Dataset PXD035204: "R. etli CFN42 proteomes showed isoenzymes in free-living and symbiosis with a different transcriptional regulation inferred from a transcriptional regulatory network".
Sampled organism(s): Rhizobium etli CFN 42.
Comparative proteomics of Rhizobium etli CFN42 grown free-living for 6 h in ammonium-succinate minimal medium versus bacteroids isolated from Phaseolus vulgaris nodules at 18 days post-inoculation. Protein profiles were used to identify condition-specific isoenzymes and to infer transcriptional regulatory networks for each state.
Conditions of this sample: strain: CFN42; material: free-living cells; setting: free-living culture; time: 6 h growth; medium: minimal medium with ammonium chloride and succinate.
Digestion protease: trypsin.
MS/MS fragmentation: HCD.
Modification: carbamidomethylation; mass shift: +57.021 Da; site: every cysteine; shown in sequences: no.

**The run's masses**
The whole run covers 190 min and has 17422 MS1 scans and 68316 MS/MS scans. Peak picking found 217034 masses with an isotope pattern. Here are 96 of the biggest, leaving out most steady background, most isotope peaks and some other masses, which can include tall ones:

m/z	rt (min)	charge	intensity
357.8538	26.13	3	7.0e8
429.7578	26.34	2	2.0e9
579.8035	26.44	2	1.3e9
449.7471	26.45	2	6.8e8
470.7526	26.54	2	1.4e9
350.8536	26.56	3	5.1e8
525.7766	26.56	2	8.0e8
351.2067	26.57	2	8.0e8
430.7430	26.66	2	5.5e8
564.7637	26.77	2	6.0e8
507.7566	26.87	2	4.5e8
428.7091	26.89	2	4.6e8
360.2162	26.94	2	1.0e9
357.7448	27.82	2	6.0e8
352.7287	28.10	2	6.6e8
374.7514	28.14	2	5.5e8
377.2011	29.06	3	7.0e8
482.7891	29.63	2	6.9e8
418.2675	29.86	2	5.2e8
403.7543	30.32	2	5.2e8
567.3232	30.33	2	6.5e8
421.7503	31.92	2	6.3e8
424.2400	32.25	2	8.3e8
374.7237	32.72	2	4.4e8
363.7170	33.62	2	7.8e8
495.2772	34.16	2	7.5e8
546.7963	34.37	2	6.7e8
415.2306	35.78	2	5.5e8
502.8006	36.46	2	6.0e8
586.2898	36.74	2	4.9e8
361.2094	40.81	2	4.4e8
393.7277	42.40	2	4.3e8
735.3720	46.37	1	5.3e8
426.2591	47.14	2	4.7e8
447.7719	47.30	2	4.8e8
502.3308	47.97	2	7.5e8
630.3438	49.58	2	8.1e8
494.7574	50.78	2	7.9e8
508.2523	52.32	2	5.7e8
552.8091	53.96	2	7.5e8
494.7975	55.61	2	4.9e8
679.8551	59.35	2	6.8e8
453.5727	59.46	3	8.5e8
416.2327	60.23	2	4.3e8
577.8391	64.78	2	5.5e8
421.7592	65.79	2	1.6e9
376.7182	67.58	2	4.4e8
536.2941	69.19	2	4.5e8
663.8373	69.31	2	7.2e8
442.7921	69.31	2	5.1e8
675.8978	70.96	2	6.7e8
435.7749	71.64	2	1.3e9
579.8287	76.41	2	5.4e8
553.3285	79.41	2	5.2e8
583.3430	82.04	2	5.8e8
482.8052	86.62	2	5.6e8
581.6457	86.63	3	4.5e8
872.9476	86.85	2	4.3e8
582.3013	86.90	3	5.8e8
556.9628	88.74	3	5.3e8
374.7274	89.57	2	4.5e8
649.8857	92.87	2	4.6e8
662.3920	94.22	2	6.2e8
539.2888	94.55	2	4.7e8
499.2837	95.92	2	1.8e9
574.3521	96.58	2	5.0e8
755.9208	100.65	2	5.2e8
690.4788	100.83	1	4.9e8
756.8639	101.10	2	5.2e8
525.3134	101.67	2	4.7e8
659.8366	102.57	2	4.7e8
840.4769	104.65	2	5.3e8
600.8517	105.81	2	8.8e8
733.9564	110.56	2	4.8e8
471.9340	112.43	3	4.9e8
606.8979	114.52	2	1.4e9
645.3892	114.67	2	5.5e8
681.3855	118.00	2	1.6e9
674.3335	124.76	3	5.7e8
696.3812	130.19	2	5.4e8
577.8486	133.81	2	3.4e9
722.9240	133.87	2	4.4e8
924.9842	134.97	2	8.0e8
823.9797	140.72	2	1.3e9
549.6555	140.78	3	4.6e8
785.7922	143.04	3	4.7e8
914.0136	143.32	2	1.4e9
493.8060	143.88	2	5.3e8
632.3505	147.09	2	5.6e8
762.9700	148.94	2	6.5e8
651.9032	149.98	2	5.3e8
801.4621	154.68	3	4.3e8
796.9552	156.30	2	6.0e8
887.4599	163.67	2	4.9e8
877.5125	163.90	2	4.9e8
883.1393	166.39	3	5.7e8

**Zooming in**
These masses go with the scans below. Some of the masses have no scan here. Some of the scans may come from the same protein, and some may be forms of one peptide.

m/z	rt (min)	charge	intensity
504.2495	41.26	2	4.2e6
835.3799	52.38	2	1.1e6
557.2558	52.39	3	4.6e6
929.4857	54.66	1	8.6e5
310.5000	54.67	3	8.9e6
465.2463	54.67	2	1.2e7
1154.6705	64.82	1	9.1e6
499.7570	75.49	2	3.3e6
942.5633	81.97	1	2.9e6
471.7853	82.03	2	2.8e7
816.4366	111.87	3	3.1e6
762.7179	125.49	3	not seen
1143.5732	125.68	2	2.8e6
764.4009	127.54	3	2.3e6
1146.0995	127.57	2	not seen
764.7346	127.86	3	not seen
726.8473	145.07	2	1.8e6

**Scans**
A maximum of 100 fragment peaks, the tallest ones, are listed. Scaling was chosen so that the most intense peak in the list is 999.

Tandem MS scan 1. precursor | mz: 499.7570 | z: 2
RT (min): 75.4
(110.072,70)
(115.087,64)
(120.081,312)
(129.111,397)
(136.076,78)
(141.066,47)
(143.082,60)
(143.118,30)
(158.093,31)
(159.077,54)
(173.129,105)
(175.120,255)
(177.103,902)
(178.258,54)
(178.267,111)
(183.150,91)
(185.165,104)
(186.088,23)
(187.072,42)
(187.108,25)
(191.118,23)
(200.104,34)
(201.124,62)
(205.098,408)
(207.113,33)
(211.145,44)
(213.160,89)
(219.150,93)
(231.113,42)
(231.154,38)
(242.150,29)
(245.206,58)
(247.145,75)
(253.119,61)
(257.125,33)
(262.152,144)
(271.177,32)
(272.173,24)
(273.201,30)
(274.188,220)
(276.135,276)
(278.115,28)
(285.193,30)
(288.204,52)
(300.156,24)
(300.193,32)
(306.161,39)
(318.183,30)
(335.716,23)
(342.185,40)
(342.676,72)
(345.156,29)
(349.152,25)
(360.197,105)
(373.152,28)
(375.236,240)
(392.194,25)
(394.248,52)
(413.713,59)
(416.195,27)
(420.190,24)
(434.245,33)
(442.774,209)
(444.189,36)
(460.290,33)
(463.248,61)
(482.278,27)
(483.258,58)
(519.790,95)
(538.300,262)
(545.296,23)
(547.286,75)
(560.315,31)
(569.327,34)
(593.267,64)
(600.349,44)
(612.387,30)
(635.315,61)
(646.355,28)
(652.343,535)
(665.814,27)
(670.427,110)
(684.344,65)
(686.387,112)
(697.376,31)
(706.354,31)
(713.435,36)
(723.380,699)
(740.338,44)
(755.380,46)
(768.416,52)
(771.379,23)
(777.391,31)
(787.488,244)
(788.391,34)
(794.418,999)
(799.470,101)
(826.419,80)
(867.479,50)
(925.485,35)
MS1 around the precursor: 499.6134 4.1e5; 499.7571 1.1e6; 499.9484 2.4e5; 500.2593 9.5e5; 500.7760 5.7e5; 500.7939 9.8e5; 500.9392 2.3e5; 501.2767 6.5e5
Sequence: GFAANYISR, 99%
Protein: Pilus assembly protein (cpaD, Q2KDQ6)
What each peak is: 175.120: y1 | 262.152: y2 | 375.236: y3 | 538.300: y4 | 652.343: y5 | 723.380: y6 | 794.418: y7 | 205.098: b2 | 276.135: b3 | 158.093: y1-NH3 | 635.315: y5-NH3 | 706.354: y6-NH3 | 777.391: y7-NH3 | 444.189: b5-NH3 | 177.103: a2 | 173.129: internal IS-CO | 186.088: internal AN | 201.124: internal IS | 257.125: internal AAN | 278.115: internal NY | 349.152: internal ANY | 420.190: internal AANY | 120.081: immonium F | 136.076: immonium Y
Probable co-eluting peptide: AAGLPETALR (2+), giving 143.082: b2 | 200.104: b3 | 288.204: y2 | 460.290: y4 | 686.387: y6 | 799.470: y7

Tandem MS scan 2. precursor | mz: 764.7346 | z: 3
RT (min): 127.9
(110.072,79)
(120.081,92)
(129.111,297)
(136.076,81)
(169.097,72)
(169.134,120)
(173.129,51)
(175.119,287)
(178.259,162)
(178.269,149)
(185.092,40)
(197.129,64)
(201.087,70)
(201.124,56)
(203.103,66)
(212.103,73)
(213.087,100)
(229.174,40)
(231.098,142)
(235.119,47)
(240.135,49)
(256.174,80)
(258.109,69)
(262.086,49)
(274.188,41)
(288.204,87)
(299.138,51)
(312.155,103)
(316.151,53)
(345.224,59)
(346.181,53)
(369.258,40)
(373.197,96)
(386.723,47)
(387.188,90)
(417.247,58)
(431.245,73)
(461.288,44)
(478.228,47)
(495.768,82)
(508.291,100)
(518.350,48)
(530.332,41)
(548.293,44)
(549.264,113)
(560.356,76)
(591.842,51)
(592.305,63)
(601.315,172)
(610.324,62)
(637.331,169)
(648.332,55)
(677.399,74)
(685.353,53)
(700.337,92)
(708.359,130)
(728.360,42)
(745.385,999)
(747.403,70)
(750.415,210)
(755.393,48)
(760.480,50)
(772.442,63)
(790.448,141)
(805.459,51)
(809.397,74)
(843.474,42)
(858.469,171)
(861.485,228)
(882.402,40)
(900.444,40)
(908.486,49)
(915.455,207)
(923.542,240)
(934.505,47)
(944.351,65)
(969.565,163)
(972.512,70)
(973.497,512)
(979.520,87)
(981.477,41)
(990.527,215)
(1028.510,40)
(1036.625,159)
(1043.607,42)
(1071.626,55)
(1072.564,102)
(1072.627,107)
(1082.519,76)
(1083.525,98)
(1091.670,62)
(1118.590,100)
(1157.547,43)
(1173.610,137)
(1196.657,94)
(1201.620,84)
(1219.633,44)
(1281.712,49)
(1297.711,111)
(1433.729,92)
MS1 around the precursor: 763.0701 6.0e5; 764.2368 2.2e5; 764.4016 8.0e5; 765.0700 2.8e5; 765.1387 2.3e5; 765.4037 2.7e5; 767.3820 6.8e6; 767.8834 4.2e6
Sequence: HPIIVTEAEQTVDIPVASTDR isolated at M+1, 99%
Protein: Pilus assembly protein (cpaD, Q2KDQ6)
What each peak is: 175.119: y1 | 478.228: y4 | 549.264: y5 | 648.332: y6 | 745.385: y7 | 373.197: y7++ | 858.469: y8 | 973.497: y9 | 1072.564: y10 | 1173.610: y11 | 235.119: b2 | 461.288: b4 | 560.356: b5 | 790.448: b7 | 861.485: b8 | 431.245: b8++ | 990.527: b9 | 495.768: b9++ | 1118.590: b10 | 1219.633: b11 | 610.324: b11++ | 1433.729: b13 | 728.360: y7-NH3 | 772.442: b7-H2O | 386.723: b7-H2O++ | 843.474: b8-H2O | 1201.620: b11-H2O | 601.315: b11-H2O++ | 708.359: b13-H2O++ | 169.134: internal PV-CO | 173.129: internal VT-CO | 197.129: internal PV | 201.087: internal EA | 201.124: internal VT | 203.103: internal TE-CO | 213.087: internal TE-H2O | 231.098: internal TE | 258.109: internal EQ | 316.151: internal TVD | 110.072: immonium H

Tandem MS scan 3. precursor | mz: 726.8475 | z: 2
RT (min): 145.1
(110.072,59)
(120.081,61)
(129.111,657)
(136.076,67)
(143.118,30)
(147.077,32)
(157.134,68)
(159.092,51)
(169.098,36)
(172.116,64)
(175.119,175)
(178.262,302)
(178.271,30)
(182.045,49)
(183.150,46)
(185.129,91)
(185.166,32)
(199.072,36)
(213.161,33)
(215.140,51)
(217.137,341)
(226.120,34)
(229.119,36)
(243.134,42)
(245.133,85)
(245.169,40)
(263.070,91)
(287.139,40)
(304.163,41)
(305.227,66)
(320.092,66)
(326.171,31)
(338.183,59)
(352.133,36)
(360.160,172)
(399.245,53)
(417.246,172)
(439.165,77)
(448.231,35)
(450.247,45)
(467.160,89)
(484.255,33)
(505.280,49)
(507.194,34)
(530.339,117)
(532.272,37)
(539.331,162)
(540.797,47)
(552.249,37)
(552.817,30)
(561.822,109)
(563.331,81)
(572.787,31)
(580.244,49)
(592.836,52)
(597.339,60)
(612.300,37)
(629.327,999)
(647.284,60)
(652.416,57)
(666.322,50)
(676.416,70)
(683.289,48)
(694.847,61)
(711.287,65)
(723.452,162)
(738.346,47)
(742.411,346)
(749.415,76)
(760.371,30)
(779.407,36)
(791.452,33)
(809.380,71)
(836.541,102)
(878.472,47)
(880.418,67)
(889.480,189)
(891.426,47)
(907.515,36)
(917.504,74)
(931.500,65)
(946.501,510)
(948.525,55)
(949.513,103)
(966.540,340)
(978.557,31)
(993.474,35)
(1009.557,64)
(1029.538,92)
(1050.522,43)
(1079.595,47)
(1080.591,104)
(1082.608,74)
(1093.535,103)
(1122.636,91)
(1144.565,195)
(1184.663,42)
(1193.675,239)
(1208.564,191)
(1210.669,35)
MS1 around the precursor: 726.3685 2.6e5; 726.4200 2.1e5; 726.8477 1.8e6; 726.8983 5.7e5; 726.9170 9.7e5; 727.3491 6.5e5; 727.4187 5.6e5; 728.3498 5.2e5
Sequence: MLDM[Oxidation]GFIPDIER, 99%
Protein: DEAD-box ATP-dependent RNA helicase RhpA (rhlE1, Q2K7Z1)
What each peak is: 175.119: y1 | 304.163: y2 | 417.246: y3 | 532.272: y4 | 629.327: y5 | 742.411: y6 | 889.480: y7 | 946.501: y8 | 1093.535: y9 | 1208.564: y10 | 245.133: b2 | 360.160: b3 | 507.194: b4 | 711.287: b6 | 287.139: y2-NH3 | 612.300: y5-NH3 | 1029.538: y9-CH4SO | 1144.565: y10-CH4SO | 647.284: b6-CH4SO | 760.371: b7-CH4SO | 217.137: a2 | 683.289: a6 | 694.847: prec-CH4SO++ | 320.092: internal DM[Oxidation]G | 326.171: internal IPD | 352.133: internal M[Oxidation]GF | 467.160: internal DM[Oxidation]GF | 120.081: immonium F

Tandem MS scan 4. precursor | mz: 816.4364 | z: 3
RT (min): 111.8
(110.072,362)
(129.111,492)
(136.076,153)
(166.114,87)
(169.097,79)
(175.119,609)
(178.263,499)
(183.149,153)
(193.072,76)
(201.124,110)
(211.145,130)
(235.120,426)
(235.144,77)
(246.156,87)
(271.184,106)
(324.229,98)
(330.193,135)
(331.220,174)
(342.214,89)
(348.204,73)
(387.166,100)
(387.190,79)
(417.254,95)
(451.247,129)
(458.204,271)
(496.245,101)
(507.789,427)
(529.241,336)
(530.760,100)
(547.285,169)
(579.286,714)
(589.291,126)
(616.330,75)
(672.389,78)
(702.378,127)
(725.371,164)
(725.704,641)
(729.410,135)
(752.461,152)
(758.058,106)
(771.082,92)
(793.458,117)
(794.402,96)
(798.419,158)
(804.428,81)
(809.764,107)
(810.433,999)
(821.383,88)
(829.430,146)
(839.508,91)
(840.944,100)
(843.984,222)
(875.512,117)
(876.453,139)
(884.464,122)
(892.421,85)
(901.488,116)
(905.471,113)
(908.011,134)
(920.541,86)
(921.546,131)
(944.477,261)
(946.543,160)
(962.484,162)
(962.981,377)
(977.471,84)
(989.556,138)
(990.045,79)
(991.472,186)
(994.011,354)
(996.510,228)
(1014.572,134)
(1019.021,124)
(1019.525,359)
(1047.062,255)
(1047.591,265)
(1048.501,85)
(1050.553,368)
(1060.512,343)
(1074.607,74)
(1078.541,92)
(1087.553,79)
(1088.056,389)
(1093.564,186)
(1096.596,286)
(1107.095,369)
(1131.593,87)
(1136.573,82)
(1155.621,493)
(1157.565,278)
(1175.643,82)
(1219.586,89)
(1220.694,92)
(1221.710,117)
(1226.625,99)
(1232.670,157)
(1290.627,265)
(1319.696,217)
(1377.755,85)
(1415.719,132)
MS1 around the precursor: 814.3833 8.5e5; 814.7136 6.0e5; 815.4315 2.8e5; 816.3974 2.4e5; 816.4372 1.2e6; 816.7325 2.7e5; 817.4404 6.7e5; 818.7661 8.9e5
Sequence: HPIIVTEAEQTVDIPVASTDRR, 99%
Protein: Pilus assembly protein (cpaD, Q2KDQ6)
What each peak is: 175.119: y1 | 331.220: y2 | 166.114: y2++ | 804.428: y7 | 901.488: y8 | 451.247: y8++ | 1014.572: y9 | 507.789: y9++ | 829.430: y15++ | 944.477: y17++ | 994.011: y18++ | 1050.553: y19++ | 1107.095: y20++ | 1155.621: y21++ | 235.120: b2 | 348.204: b3 | 884.464: y8-NH3 | 330.193: b3-H2O | 1415.719: b13-H2O | 810.433: prec-H2O+++ | 324.229: internal PII | 110.072: immonium H

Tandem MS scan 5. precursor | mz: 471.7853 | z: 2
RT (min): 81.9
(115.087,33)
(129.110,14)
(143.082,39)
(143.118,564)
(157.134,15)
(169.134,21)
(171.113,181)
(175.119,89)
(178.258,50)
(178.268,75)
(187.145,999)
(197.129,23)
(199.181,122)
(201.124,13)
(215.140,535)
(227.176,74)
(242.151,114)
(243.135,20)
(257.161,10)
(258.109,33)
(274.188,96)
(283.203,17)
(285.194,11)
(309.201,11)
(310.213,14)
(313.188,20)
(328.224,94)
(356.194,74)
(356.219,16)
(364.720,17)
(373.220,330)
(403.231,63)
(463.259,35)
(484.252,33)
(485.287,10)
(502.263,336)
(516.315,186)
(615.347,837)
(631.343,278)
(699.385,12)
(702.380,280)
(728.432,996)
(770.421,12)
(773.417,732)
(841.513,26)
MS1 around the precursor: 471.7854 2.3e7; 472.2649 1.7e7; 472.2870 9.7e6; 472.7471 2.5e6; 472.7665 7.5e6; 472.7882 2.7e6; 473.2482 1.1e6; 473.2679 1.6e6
Sequence: TLILEPTR, 99%
Protein: DEAD-box ATP-dependent RNA helicase RhpA (rhlE1, Q2K7Z1)
What each peak is: 175.119: y1 | 373.220: y3 | 502.263: y4 | 615.347: y5 | 728.432: y6 | 364.720: y6++ | 841.513: y7 | 215.140: b2 | 328.224: b3 | 356.194: y3-NH3 | 484.252: y4-H2O | 197.129: b2-H2O | 310.213: b3-H2O | 187.145: a2 | 199.181: internal LI-CO | 227.176: internal LI | 243.135: internal LE | 356.219: internal ILE
Probable co-eluting peptide: GIAADIEVR (2+), giving 171.113: b2 | 242.151: b3 | 274.188: y2 | 313.188: b4 | 403.231: y3 | 516.315: y4 | 631.343: y5 | 702.380: y6 | 773.417: y7

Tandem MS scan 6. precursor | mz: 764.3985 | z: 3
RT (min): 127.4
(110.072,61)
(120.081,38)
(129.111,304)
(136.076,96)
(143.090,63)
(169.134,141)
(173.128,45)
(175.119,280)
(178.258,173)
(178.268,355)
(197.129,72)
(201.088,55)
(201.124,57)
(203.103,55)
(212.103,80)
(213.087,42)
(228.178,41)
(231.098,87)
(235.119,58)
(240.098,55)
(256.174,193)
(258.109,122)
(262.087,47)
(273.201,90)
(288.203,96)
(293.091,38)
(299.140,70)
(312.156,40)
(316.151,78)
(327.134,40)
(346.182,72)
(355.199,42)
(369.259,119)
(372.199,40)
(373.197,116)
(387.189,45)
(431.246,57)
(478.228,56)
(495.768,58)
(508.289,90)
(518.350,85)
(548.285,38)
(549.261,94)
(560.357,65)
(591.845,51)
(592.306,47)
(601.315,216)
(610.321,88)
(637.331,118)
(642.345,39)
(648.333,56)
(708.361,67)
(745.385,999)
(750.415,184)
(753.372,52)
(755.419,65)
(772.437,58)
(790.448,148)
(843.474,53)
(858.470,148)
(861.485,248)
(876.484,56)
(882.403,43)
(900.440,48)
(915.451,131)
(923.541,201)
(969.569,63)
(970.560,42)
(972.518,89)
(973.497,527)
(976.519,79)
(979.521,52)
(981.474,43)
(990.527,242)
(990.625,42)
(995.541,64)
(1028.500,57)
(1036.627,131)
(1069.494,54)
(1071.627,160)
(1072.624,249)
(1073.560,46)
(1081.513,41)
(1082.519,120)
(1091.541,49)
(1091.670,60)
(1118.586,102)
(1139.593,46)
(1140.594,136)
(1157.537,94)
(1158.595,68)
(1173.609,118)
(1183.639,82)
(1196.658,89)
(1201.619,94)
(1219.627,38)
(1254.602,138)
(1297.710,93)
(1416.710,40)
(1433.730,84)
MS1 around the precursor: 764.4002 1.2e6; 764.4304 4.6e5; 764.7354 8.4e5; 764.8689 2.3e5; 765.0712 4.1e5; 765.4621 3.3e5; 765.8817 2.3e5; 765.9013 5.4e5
Compared with scan 4, the neutral mass is about 156.11 Da lighter. The peaks in common include that scan's b2 and y1. Shifted by that mass, divided by the ion's charge: that scan's y8 to 745.385 (y7 here), y8++ to 373.197 (y7++ here), y9 to 858.470 (y8 here).
Sequence: HPIIVTEAEQTVDIPVASTDR, 99%
Protein: Pilus assembly protein (cpaD, Q2KDQ6)
What each peak is: 175.119: y1 | 478.228: y4 | 549.261: y5 | 648.333: y6 | 745.385: y7 | 373.197: y7++ | 858.470: y8 | 973.497: y9 | 1173.609: y11 | 235.119: b2 | 560.357: b5 | 790.448: b7 | 861.485: b8 | 431.246: b8++ | 990.527: b9 | 495.768: b9++ | 1118.586: b10 | 1219.627: b11 | 610.321: b11++ | 1433.730: b13 | 772.437: b7-H2O | 843.474: b8-H2O | 1201.619: b11-H2O | 601.315: b11-H2O++ | 1416.710: b13-NH3 | 708.361: b13-H2O++ | 169.134: internal PV-CO | 173.128: internal VT-CO | 197.129: internal PV | 201.088: internal EA | 201.124: internal VT | 203.103: internal TE-CO | 213.087: internal TE-H2O | 231.098: internal TE | 240.098: internal EQ-H2O | 258.109: internal EQ | 316.151: internal TVD | 355.199: internal PVAS | 110.072: immonium H

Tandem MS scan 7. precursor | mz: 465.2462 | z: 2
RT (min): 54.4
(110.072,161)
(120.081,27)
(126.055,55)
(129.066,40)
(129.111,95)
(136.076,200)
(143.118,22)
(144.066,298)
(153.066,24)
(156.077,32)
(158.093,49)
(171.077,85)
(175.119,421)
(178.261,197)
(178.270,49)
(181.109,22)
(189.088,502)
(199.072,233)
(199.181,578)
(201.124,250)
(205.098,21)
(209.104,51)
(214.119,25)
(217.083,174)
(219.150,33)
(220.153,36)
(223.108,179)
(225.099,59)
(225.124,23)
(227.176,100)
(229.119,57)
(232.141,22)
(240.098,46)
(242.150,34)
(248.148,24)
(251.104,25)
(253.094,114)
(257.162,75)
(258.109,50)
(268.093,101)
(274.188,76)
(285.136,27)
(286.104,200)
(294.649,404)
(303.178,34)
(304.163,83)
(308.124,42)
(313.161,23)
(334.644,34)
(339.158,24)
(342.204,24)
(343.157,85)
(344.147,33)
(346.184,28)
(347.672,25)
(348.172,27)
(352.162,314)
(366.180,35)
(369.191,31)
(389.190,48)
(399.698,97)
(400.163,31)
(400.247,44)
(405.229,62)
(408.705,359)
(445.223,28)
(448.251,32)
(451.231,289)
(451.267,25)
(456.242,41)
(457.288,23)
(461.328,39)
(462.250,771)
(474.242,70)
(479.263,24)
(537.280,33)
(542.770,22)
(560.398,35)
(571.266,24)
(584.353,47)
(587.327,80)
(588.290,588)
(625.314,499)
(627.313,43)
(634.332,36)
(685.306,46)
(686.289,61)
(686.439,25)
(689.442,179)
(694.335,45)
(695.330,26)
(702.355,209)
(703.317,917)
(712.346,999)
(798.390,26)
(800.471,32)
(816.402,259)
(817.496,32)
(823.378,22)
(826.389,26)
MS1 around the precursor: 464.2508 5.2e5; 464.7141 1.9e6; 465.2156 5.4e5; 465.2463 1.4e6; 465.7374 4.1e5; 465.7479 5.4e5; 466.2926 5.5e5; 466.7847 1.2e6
Sequence: LLDHFER, 99%
Protein: DEAD-box ATP-dependent RNA helicase RhpA (rhlE1, Q2K7Z1)
What each peak is: 175.119: y1 | 304.163: y2 | 451.231: y3 | 588.290: y4 | 294.649: y4++ | 703.317: y5 | 352.162: y5++ | 816.402: y6 | 408.705: y6++ | 227.176: b2 | 342.204: b3 | 479.263: b4 | 158.093: y1-NH3 | 571.266: y4-NH3 | 685.306: y5-H2O | 686.289: y5-NH3 | 343.157: y5-H2O++ | 798.390: y6-H2O | 399.698: y6-H2O++ | 199.181: a2 | 451.267: a4 | 456.242: prec-H2O++ | 201.124: internal LD-CO | 225.099: internal DH-CO | 229.119: internal LD | 253.094: internal DH | 285.136: internal HF | 366.180: internal LDH | 400.163: internal DHF | 110.072: immonium H | 120.081: immonium F
Probable co-eluting peptide: DTSYGMVR (2+), giving 217.083: b2 | 274.188: y2 | 405.229: y3 | 462.250: y4 | 625.314: y5 | 712.346: y6

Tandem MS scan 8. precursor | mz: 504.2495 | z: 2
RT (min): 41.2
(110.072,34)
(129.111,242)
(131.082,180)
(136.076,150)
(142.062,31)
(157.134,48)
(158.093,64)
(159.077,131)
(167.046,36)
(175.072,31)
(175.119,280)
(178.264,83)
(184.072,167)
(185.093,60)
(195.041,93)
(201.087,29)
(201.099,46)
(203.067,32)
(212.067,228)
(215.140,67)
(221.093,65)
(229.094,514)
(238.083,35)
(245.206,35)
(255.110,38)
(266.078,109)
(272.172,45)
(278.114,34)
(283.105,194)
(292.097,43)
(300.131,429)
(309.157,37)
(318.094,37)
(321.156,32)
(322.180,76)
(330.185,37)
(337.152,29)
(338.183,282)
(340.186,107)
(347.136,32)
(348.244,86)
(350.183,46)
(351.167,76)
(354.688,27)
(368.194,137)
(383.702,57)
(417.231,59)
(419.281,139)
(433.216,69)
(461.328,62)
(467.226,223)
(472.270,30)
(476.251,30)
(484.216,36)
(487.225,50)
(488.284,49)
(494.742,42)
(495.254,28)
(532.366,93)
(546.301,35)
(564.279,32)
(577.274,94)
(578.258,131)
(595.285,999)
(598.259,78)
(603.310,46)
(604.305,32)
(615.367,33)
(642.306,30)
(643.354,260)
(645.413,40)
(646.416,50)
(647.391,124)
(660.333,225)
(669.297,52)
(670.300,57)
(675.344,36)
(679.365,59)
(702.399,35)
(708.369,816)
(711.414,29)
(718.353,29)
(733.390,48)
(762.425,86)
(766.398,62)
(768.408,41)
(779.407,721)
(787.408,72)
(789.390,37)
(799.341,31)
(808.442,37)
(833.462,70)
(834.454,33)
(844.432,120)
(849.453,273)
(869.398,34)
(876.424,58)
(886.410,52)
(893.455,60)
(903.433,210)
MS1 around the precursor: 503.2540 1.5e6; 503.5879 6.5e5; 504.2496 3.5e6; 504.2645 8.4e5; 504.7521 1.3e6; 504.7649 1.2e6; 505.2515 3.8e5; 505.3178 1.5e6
Sequence: NNAIQEYR, 99%
Protein: Pilus assembly protein (cpaD, Q2KDQ6)
What each peak is: 175.119: y1 | 338.183: y2 | 467.226: y3 | 595.285: y4 | 708.369: y5 | 354.688: y5++ | 779.407: y6 | 893.455: y7 | 229.094: b2 | 300.131: b3 | 158.093: y1-NH3 | 321.156: y2-NH3 | 577.274: y4-H2O | 578.258: y4-NH3 | 876.424: y7-NH3 | 212.067: b2-NH3 | 283.105: b3-NH3 | 201.099: a2 | 136.076: immonium Y

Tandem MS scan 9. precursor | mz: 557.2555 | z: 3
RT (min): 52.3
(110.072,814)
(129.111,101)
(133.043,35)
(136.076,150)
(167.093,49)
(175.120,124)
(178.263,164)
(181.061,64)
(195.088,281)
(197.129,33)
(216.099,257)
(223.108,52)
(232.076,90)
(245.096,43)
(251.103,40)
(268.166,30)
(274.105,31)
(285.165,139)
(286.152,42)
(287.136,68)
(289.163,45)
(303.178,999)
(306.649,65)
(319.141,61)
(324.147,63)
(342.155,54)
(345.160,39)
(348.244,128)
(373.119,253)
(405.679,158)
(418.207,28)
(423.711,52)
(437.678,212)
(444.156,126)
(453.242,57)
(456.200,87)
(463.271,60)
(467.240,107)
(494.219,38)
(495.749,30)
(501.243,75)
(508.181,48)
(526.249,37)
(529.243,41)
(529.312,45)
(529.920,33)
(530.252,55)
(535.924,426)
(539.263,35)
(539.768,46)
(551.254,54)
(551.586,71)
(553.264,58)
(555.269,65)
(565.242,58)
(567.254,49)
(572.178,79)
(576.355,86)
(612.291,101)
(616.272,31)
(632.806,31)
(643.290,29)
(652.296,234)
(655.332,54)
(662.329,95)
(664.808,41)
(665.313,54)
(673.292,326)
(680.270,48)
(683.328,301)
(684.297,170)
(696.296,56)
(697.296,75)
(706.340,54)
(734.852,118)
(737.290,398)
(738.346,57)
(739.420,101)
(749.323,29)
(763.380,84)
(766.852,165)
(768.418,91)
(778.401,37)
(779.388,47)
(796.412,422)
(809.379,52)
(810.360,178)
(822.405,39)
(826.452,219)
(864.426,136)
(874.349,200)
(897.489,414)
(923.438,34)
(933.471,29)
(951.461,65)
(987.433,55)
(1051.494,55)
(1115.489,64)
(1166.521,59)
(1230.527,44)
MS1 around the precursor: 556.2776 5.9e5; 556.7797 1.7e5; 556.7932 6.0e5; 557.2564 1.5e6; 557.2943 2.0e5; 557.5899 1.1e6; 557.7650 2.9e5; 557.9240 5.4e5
Sequence: HGFNVGALHGDM[Oxidation]DQR, 99%
Protein: DEAD-box ATP-dependent RNA helicase RhpA (rhlE1, Q2K7Z1)
What each peak is: 175.120: y1 | 303.178: y2 | 418.207: y3 | 565.242: y4 | 680.270: y5 | 737.290: y6 | 874.349: y7 | 437.678: y7++ | 987.433: y8 | 494.219: y8++ | 1115.489: y10 | 664.808: y12++ | 738.346: y13++ | 766.852: y14++ | 195.088: b2 | 342.155: b3 | 456.200: b4 | 555.269: b5 | 612.291: b6 | 306.649: b6++ | 683.328: b7 | 796.412: b8 | 933.471: b9 | 467.240: b9++ | 495.749: b10++ | 553.264: b11++ | 684.297: b13++ | 285.165: y2-H2O | 286.152: y2-NH3 | 501.243: y4-CH4SO | 616.272: y5-CH4SO | 673.292: y6-CH4SO | 405.679: y7-CH4SO++ | 923.438: y8-CH4SO | 1051.494: y10-CH4SO | 632.806: y12-CH4SO++ | 706.340: y13-CH4SO++ | 734.852: y14-CH4SO++ | 324.147: b3-H2O | 665.313: b7-H2O | 778.401: b8-H2O | 779.388: b8-NH3 | 167.093: a2 | 655.332: a7 | 768.418: a8 | 535.924: prec-CH4SO+++ | 551.254: prec-H2O+++ | 551.586: prec-NH3+++ | 319.141: internal GFN | 110.072: immonium H

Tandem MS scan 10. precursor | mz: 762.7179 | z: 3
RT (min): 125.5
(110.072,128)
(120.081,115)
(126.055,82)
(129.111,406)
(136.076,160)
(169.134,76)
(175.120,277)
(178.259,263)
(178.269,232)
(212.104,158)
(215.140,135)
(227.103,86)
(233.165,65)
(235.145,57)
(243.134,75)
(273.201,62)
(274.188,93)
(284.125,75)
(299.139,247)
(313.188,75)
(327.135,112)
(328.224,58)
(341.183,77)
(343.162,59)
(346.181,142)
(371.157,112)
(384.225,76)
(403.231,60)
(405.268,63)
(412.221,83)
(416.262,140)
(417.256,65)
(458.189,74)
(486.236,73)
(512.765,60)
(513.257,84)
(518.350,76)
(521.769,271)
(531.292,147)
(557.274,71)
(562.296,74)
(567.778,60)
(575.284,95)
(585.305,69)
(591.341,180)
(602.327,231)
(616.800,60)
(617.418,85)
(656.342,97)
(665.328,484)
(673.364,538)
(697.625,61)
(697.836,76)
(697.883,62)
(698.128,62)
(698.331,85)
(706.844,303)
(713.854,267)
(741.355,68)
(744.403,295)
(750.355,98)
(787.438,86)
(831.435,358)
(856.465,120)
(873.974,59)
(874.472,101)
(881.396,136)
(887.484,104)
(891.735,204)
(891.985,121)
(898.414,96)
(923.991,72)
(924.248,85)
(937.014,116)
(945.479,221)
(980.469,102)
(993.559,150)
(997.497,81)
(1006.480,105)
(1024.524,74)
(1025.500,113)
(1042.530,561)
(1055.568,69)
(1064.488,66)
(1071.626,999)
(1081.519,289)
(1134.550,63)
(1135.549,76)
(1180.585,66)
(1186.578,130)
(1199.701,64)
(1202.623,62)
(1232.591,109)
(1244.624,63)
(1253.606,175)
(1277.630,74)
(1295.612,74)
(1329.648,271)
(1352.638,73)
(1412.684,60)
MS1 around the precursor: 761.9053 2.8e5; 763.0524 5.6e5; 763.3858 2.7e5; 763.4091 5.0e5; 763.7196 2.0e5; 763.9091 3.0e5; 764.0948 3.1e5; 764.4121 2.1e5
Sequence: ASGPVYVLSPEGSPNSAAADQLR, 99%
Protein: Pilus assembly protein (cpaD, Q2KDQ6)
What each peak is: 175.120: y1 | 416.262: y3 | 531.292: y4 | 602.327: y5 | 673.364: y6 | 744.403: y7 | 831.435: y8 | 945.479: y9 | 1042.530: y10 | 521.769: y10++ | 1186.578: y12 | 1412.684: y14 | 706.844: y14++ | 750.355: y15++ | 412.221: b5 | 575.284: b6 | 787.438: b8 | 874.472: b9 | 1244.624: b13 | 585.305: y5-NH3 | 1024.524: y10-H2O | 1025.500: y10-NH3 | 512.765: y10-H2O++ | 513.257: y10-NH3++ | 697.836: y14-H2O++ | 698.331: y14-NH3++ | 741.355: y15-H2O++ | 557.274: b6-H2O | 656.342: b7-H2O | 856.465: b9-H2O | 384.225: a5 | 284.125: internal PEG | 299.139: internal SPN | 341.183: internal SGPV | 371.157: internal SPEG | 136.076: immonium Y

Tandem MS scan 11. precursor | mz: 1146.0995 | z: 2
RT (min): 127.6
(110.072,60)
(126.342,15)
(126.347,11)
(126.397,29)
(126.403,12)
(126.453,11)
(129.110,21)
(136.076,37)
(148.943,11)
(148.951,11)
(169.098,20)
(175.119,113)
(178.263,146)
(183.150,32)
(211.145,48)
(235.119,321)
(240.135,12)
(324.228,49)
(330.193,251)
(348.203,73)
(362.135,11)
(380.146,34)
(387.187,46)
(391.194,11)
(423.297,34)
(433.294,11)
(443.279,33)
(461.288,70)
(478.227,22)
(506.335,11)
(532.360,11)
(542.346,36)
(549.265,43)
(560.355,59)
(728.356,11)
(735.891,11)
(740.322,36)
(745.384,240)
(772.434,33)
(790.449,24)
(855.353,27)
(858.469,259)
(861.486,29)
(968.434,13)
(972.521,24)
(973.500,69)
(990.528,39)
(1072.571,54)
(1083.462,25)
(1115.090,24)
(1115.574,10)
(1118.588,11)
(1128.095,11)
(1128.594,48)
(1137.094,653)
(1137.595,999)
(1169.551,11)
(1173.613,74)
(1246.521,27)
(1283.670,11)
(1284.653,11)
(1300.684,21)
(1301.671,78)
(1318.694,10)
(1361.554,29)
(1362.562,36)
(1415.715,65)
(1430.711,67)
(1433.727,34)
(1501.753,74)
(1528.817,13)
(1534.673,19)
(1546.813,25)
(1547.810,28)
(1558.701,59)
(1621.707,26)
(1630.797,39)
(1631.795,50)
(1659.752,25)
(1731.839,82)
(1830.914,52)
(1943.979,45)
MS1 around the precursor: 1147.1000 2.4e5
The same neutral mass as scan 6, at another charge and at about the same time. Recurring here: that scan's b13, y1, y4, y5, y7, y8, y9 and y11.
Sequence: HPIIVTEAEQTVDIPVASTDR, 99%
Protein: Pilus assembly protein (cpaD, Q2KDQ6)
What each peak is: 175.119: y1 | 391.194: y3 | 478.227: y4 | 549.265: y5 | 745.384: y7 | 858.469: y8 | 973.500: y9 | 1072.571: y10 | 1173.613: y11 | 1301.671: y12 | 1430.711: y13 | 1501.753: y14 | 1630.797: y15 | 1731.839: y16 | 1830.914: y17 | 1943.979: y18 | 235.119: b2 | 348.203: b3 | 461.288: b4 | 560.355: b5 | 790.449: b7 | 861.486: b8 | 990.528: b9 | 1118.588: b10 | 1318.694: b12 | 1433.727: b13 | 1546.813: b14 | 728.356: y7-NH3 | 1283.670: y12-H2O | 1284.653: y12-NH3 | 330.193: b3-H2O | 443.279: b4-H2O | 542.346: b5-H2O | 772.434: b7-H2O | 972.521: b9-H2O | 1300.684: b12-H2O | 1415.715: b13-H2O | 1528.817: b14-H2O | 433.294: a4 | 532.360: a5 | 1137.094: prec-H2O++ | 1137.595: prec-NH3++ | 183.150: internal PI-CO | 211.145: internal PI | 324.228: internal PII | 423.297: internal PIIV | 110.072: immonium H | 1547.810: b14 M+1 | 1631.795: y15 M+1

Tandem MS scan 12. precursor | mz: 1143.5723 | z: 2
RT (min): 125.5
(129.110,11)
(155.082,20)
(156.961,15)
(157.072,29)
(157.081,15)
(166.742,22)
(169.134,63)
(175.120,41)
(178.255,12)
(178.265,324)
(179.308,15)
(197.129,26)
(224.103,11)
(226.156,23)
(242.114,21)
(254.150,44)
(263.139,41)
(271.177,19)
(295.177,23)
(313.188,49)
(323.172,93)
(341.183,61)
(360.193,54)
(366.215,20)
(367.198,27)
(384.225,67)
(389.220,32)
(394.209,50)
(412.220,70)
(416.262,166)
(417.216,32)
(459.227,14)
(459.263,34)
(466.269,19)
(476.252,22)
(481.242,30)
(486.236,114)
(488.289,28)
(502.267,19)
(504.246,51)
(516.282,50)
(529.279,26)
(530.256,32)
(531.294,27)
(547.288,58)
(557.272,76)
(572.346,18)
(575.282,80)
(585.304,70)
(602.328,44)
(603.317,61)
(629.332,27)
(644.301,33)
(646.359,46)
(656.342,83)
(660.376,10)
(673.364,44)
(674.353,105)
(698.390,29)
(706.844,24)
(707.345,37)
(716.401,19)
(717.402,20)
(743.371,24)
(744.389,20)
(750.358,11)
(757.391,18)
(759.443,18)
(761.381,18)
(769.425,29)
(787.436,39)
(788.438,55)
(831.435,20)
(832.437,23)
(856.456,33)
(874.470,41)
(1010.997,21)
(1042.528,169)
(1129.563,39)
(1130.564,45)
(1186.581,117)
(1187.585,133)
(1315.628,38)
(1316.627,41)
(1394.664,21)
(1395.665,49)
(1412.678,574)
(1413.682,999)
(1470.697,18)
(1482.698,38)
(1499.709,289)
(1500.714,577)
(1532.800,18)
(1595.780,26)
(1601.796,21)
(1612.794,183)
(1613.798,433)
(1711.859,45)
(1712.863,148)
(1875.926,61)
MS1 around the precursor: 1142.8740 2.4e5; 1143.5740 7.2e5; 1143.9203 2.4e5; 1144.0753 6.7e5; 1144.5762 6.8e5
The same neutral mass as scan 10, at another charge and at about the same time. The peaks in common include scan 10's y5, y6, y8, y10, y12, y14, y14++ and y15++.
Sequence: ASGPVYVLSPEGSPNSAAADQLR, 99%
Protein: Pilus assembly protein (cpaD, Q2KDQ6)
What each peak is: 175.120: y1 | 416.262: y3 | 531.294: y4 | 602.328: y5 | 673.364: y6 | 831.435: y8 | 1042.528: y10 | 1129.563: y11 | 1186.581: y12 | 1315.628: y13 | 1412.678: y14 | 706.844: y14++ | 1499.709: y15 | 750.358: y15++ | 1612.794: y16 | 1711.859: y17 | 412.220: b5 | 575.282: b6 | 674.353: b7 | 787.436: b8 | 874.470: b9 | 1613.798: b17 | 271.177: y2-NH3 | 585.304: y5-NH3 | 1394.664: y14-H2O | 1395.665: y14-NH3 | 1482.698: y15-NH3 | 394.209: b5-H2O | 557.272: b6-H2O | 656.342: b7-H2O | 769.425: b8-H2O | 856.456: b9-H2O | 1595.780: b17-H2O | 384.225: a5 | 547.288: a6 | 646.359: a7 | 759.443: a8 | 155.082: internal GP | 169.134: internal PV-CO | 197.129: internal PV | 224.103: internal SGP-H2O | 242.114: internal SGP | 254.150: internal GPV | 263.139: internal VY | 341.183: internal SGPV | 360.193: internal PVY | 417.216: internal GPVY | 459.263: internal PVYV | 572.346: internal PVYVL | 707.345: y14++ M+1 | 1130.564: y11 M+1 | 1187.585: y12 M+1 | 1316.627: y13 M+1

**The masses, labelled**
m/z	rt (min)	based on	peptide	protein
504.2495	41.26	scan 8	NNAIQEYR	cpaD
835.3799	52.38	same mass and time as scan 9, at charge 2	HGFNVGALHGDM[Oxidation]DQR	rhlE1
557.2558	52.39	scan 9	HGFNVGALHGDM[Oxidation]DQR	rhlE1
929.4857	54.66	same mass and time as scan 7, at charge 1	LLDHFER	rhlE1
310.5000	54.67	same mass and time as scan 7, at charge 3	LLDHFER	rhlE1
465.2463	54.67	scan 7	LLDHFER	rhlE1
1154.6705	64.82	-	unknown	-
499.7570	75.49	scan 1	GFAANYISR	cpaD
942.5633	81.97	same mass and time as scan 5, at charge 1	TLILEPTR	rhlE1
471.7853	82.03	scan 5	TLILEPTR	rhlE1
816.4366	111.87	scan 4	HPIIVTEAEQTVDIPVASTDRR	cpaD
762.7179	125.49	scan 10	ASGPVYVLSPEGSPNSAAADQLR	cpaD
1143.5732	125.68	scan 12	ASGPVYVLSPEGSPNSAAADQLR	cpaD
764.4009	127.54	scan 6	HPIIVTEAEQTVDIPVASTDR	cpaD
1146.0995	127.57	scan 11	HPIIVTEAEQTVDIPVASTDR	cpaD
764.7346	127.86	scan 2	HPIIVTEAEQTVDIPVASTDR isolated at M+1	cpaD
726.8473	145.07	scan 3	MLDM[Oxidation]GFIPDIER	rhlE1

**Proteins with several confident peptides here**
- Scans 1, 2, 4, 6, 8, 10, 11 and 12: 5 peptides of Pilus assembly protein (cpaD, Q2KDQ6). These scans cover residues 48-69, 80-111 and 210-217 of its 233 residues.
- Scans 3, 5, 7 and 9: 4 peptides of DEAD-box ATP-dependent RNA helicase RhpA (rhlE1, Q2K7Z1). These scans cover residues 98-105, 156-162, 181-192 and 291-305 of its 527 residues.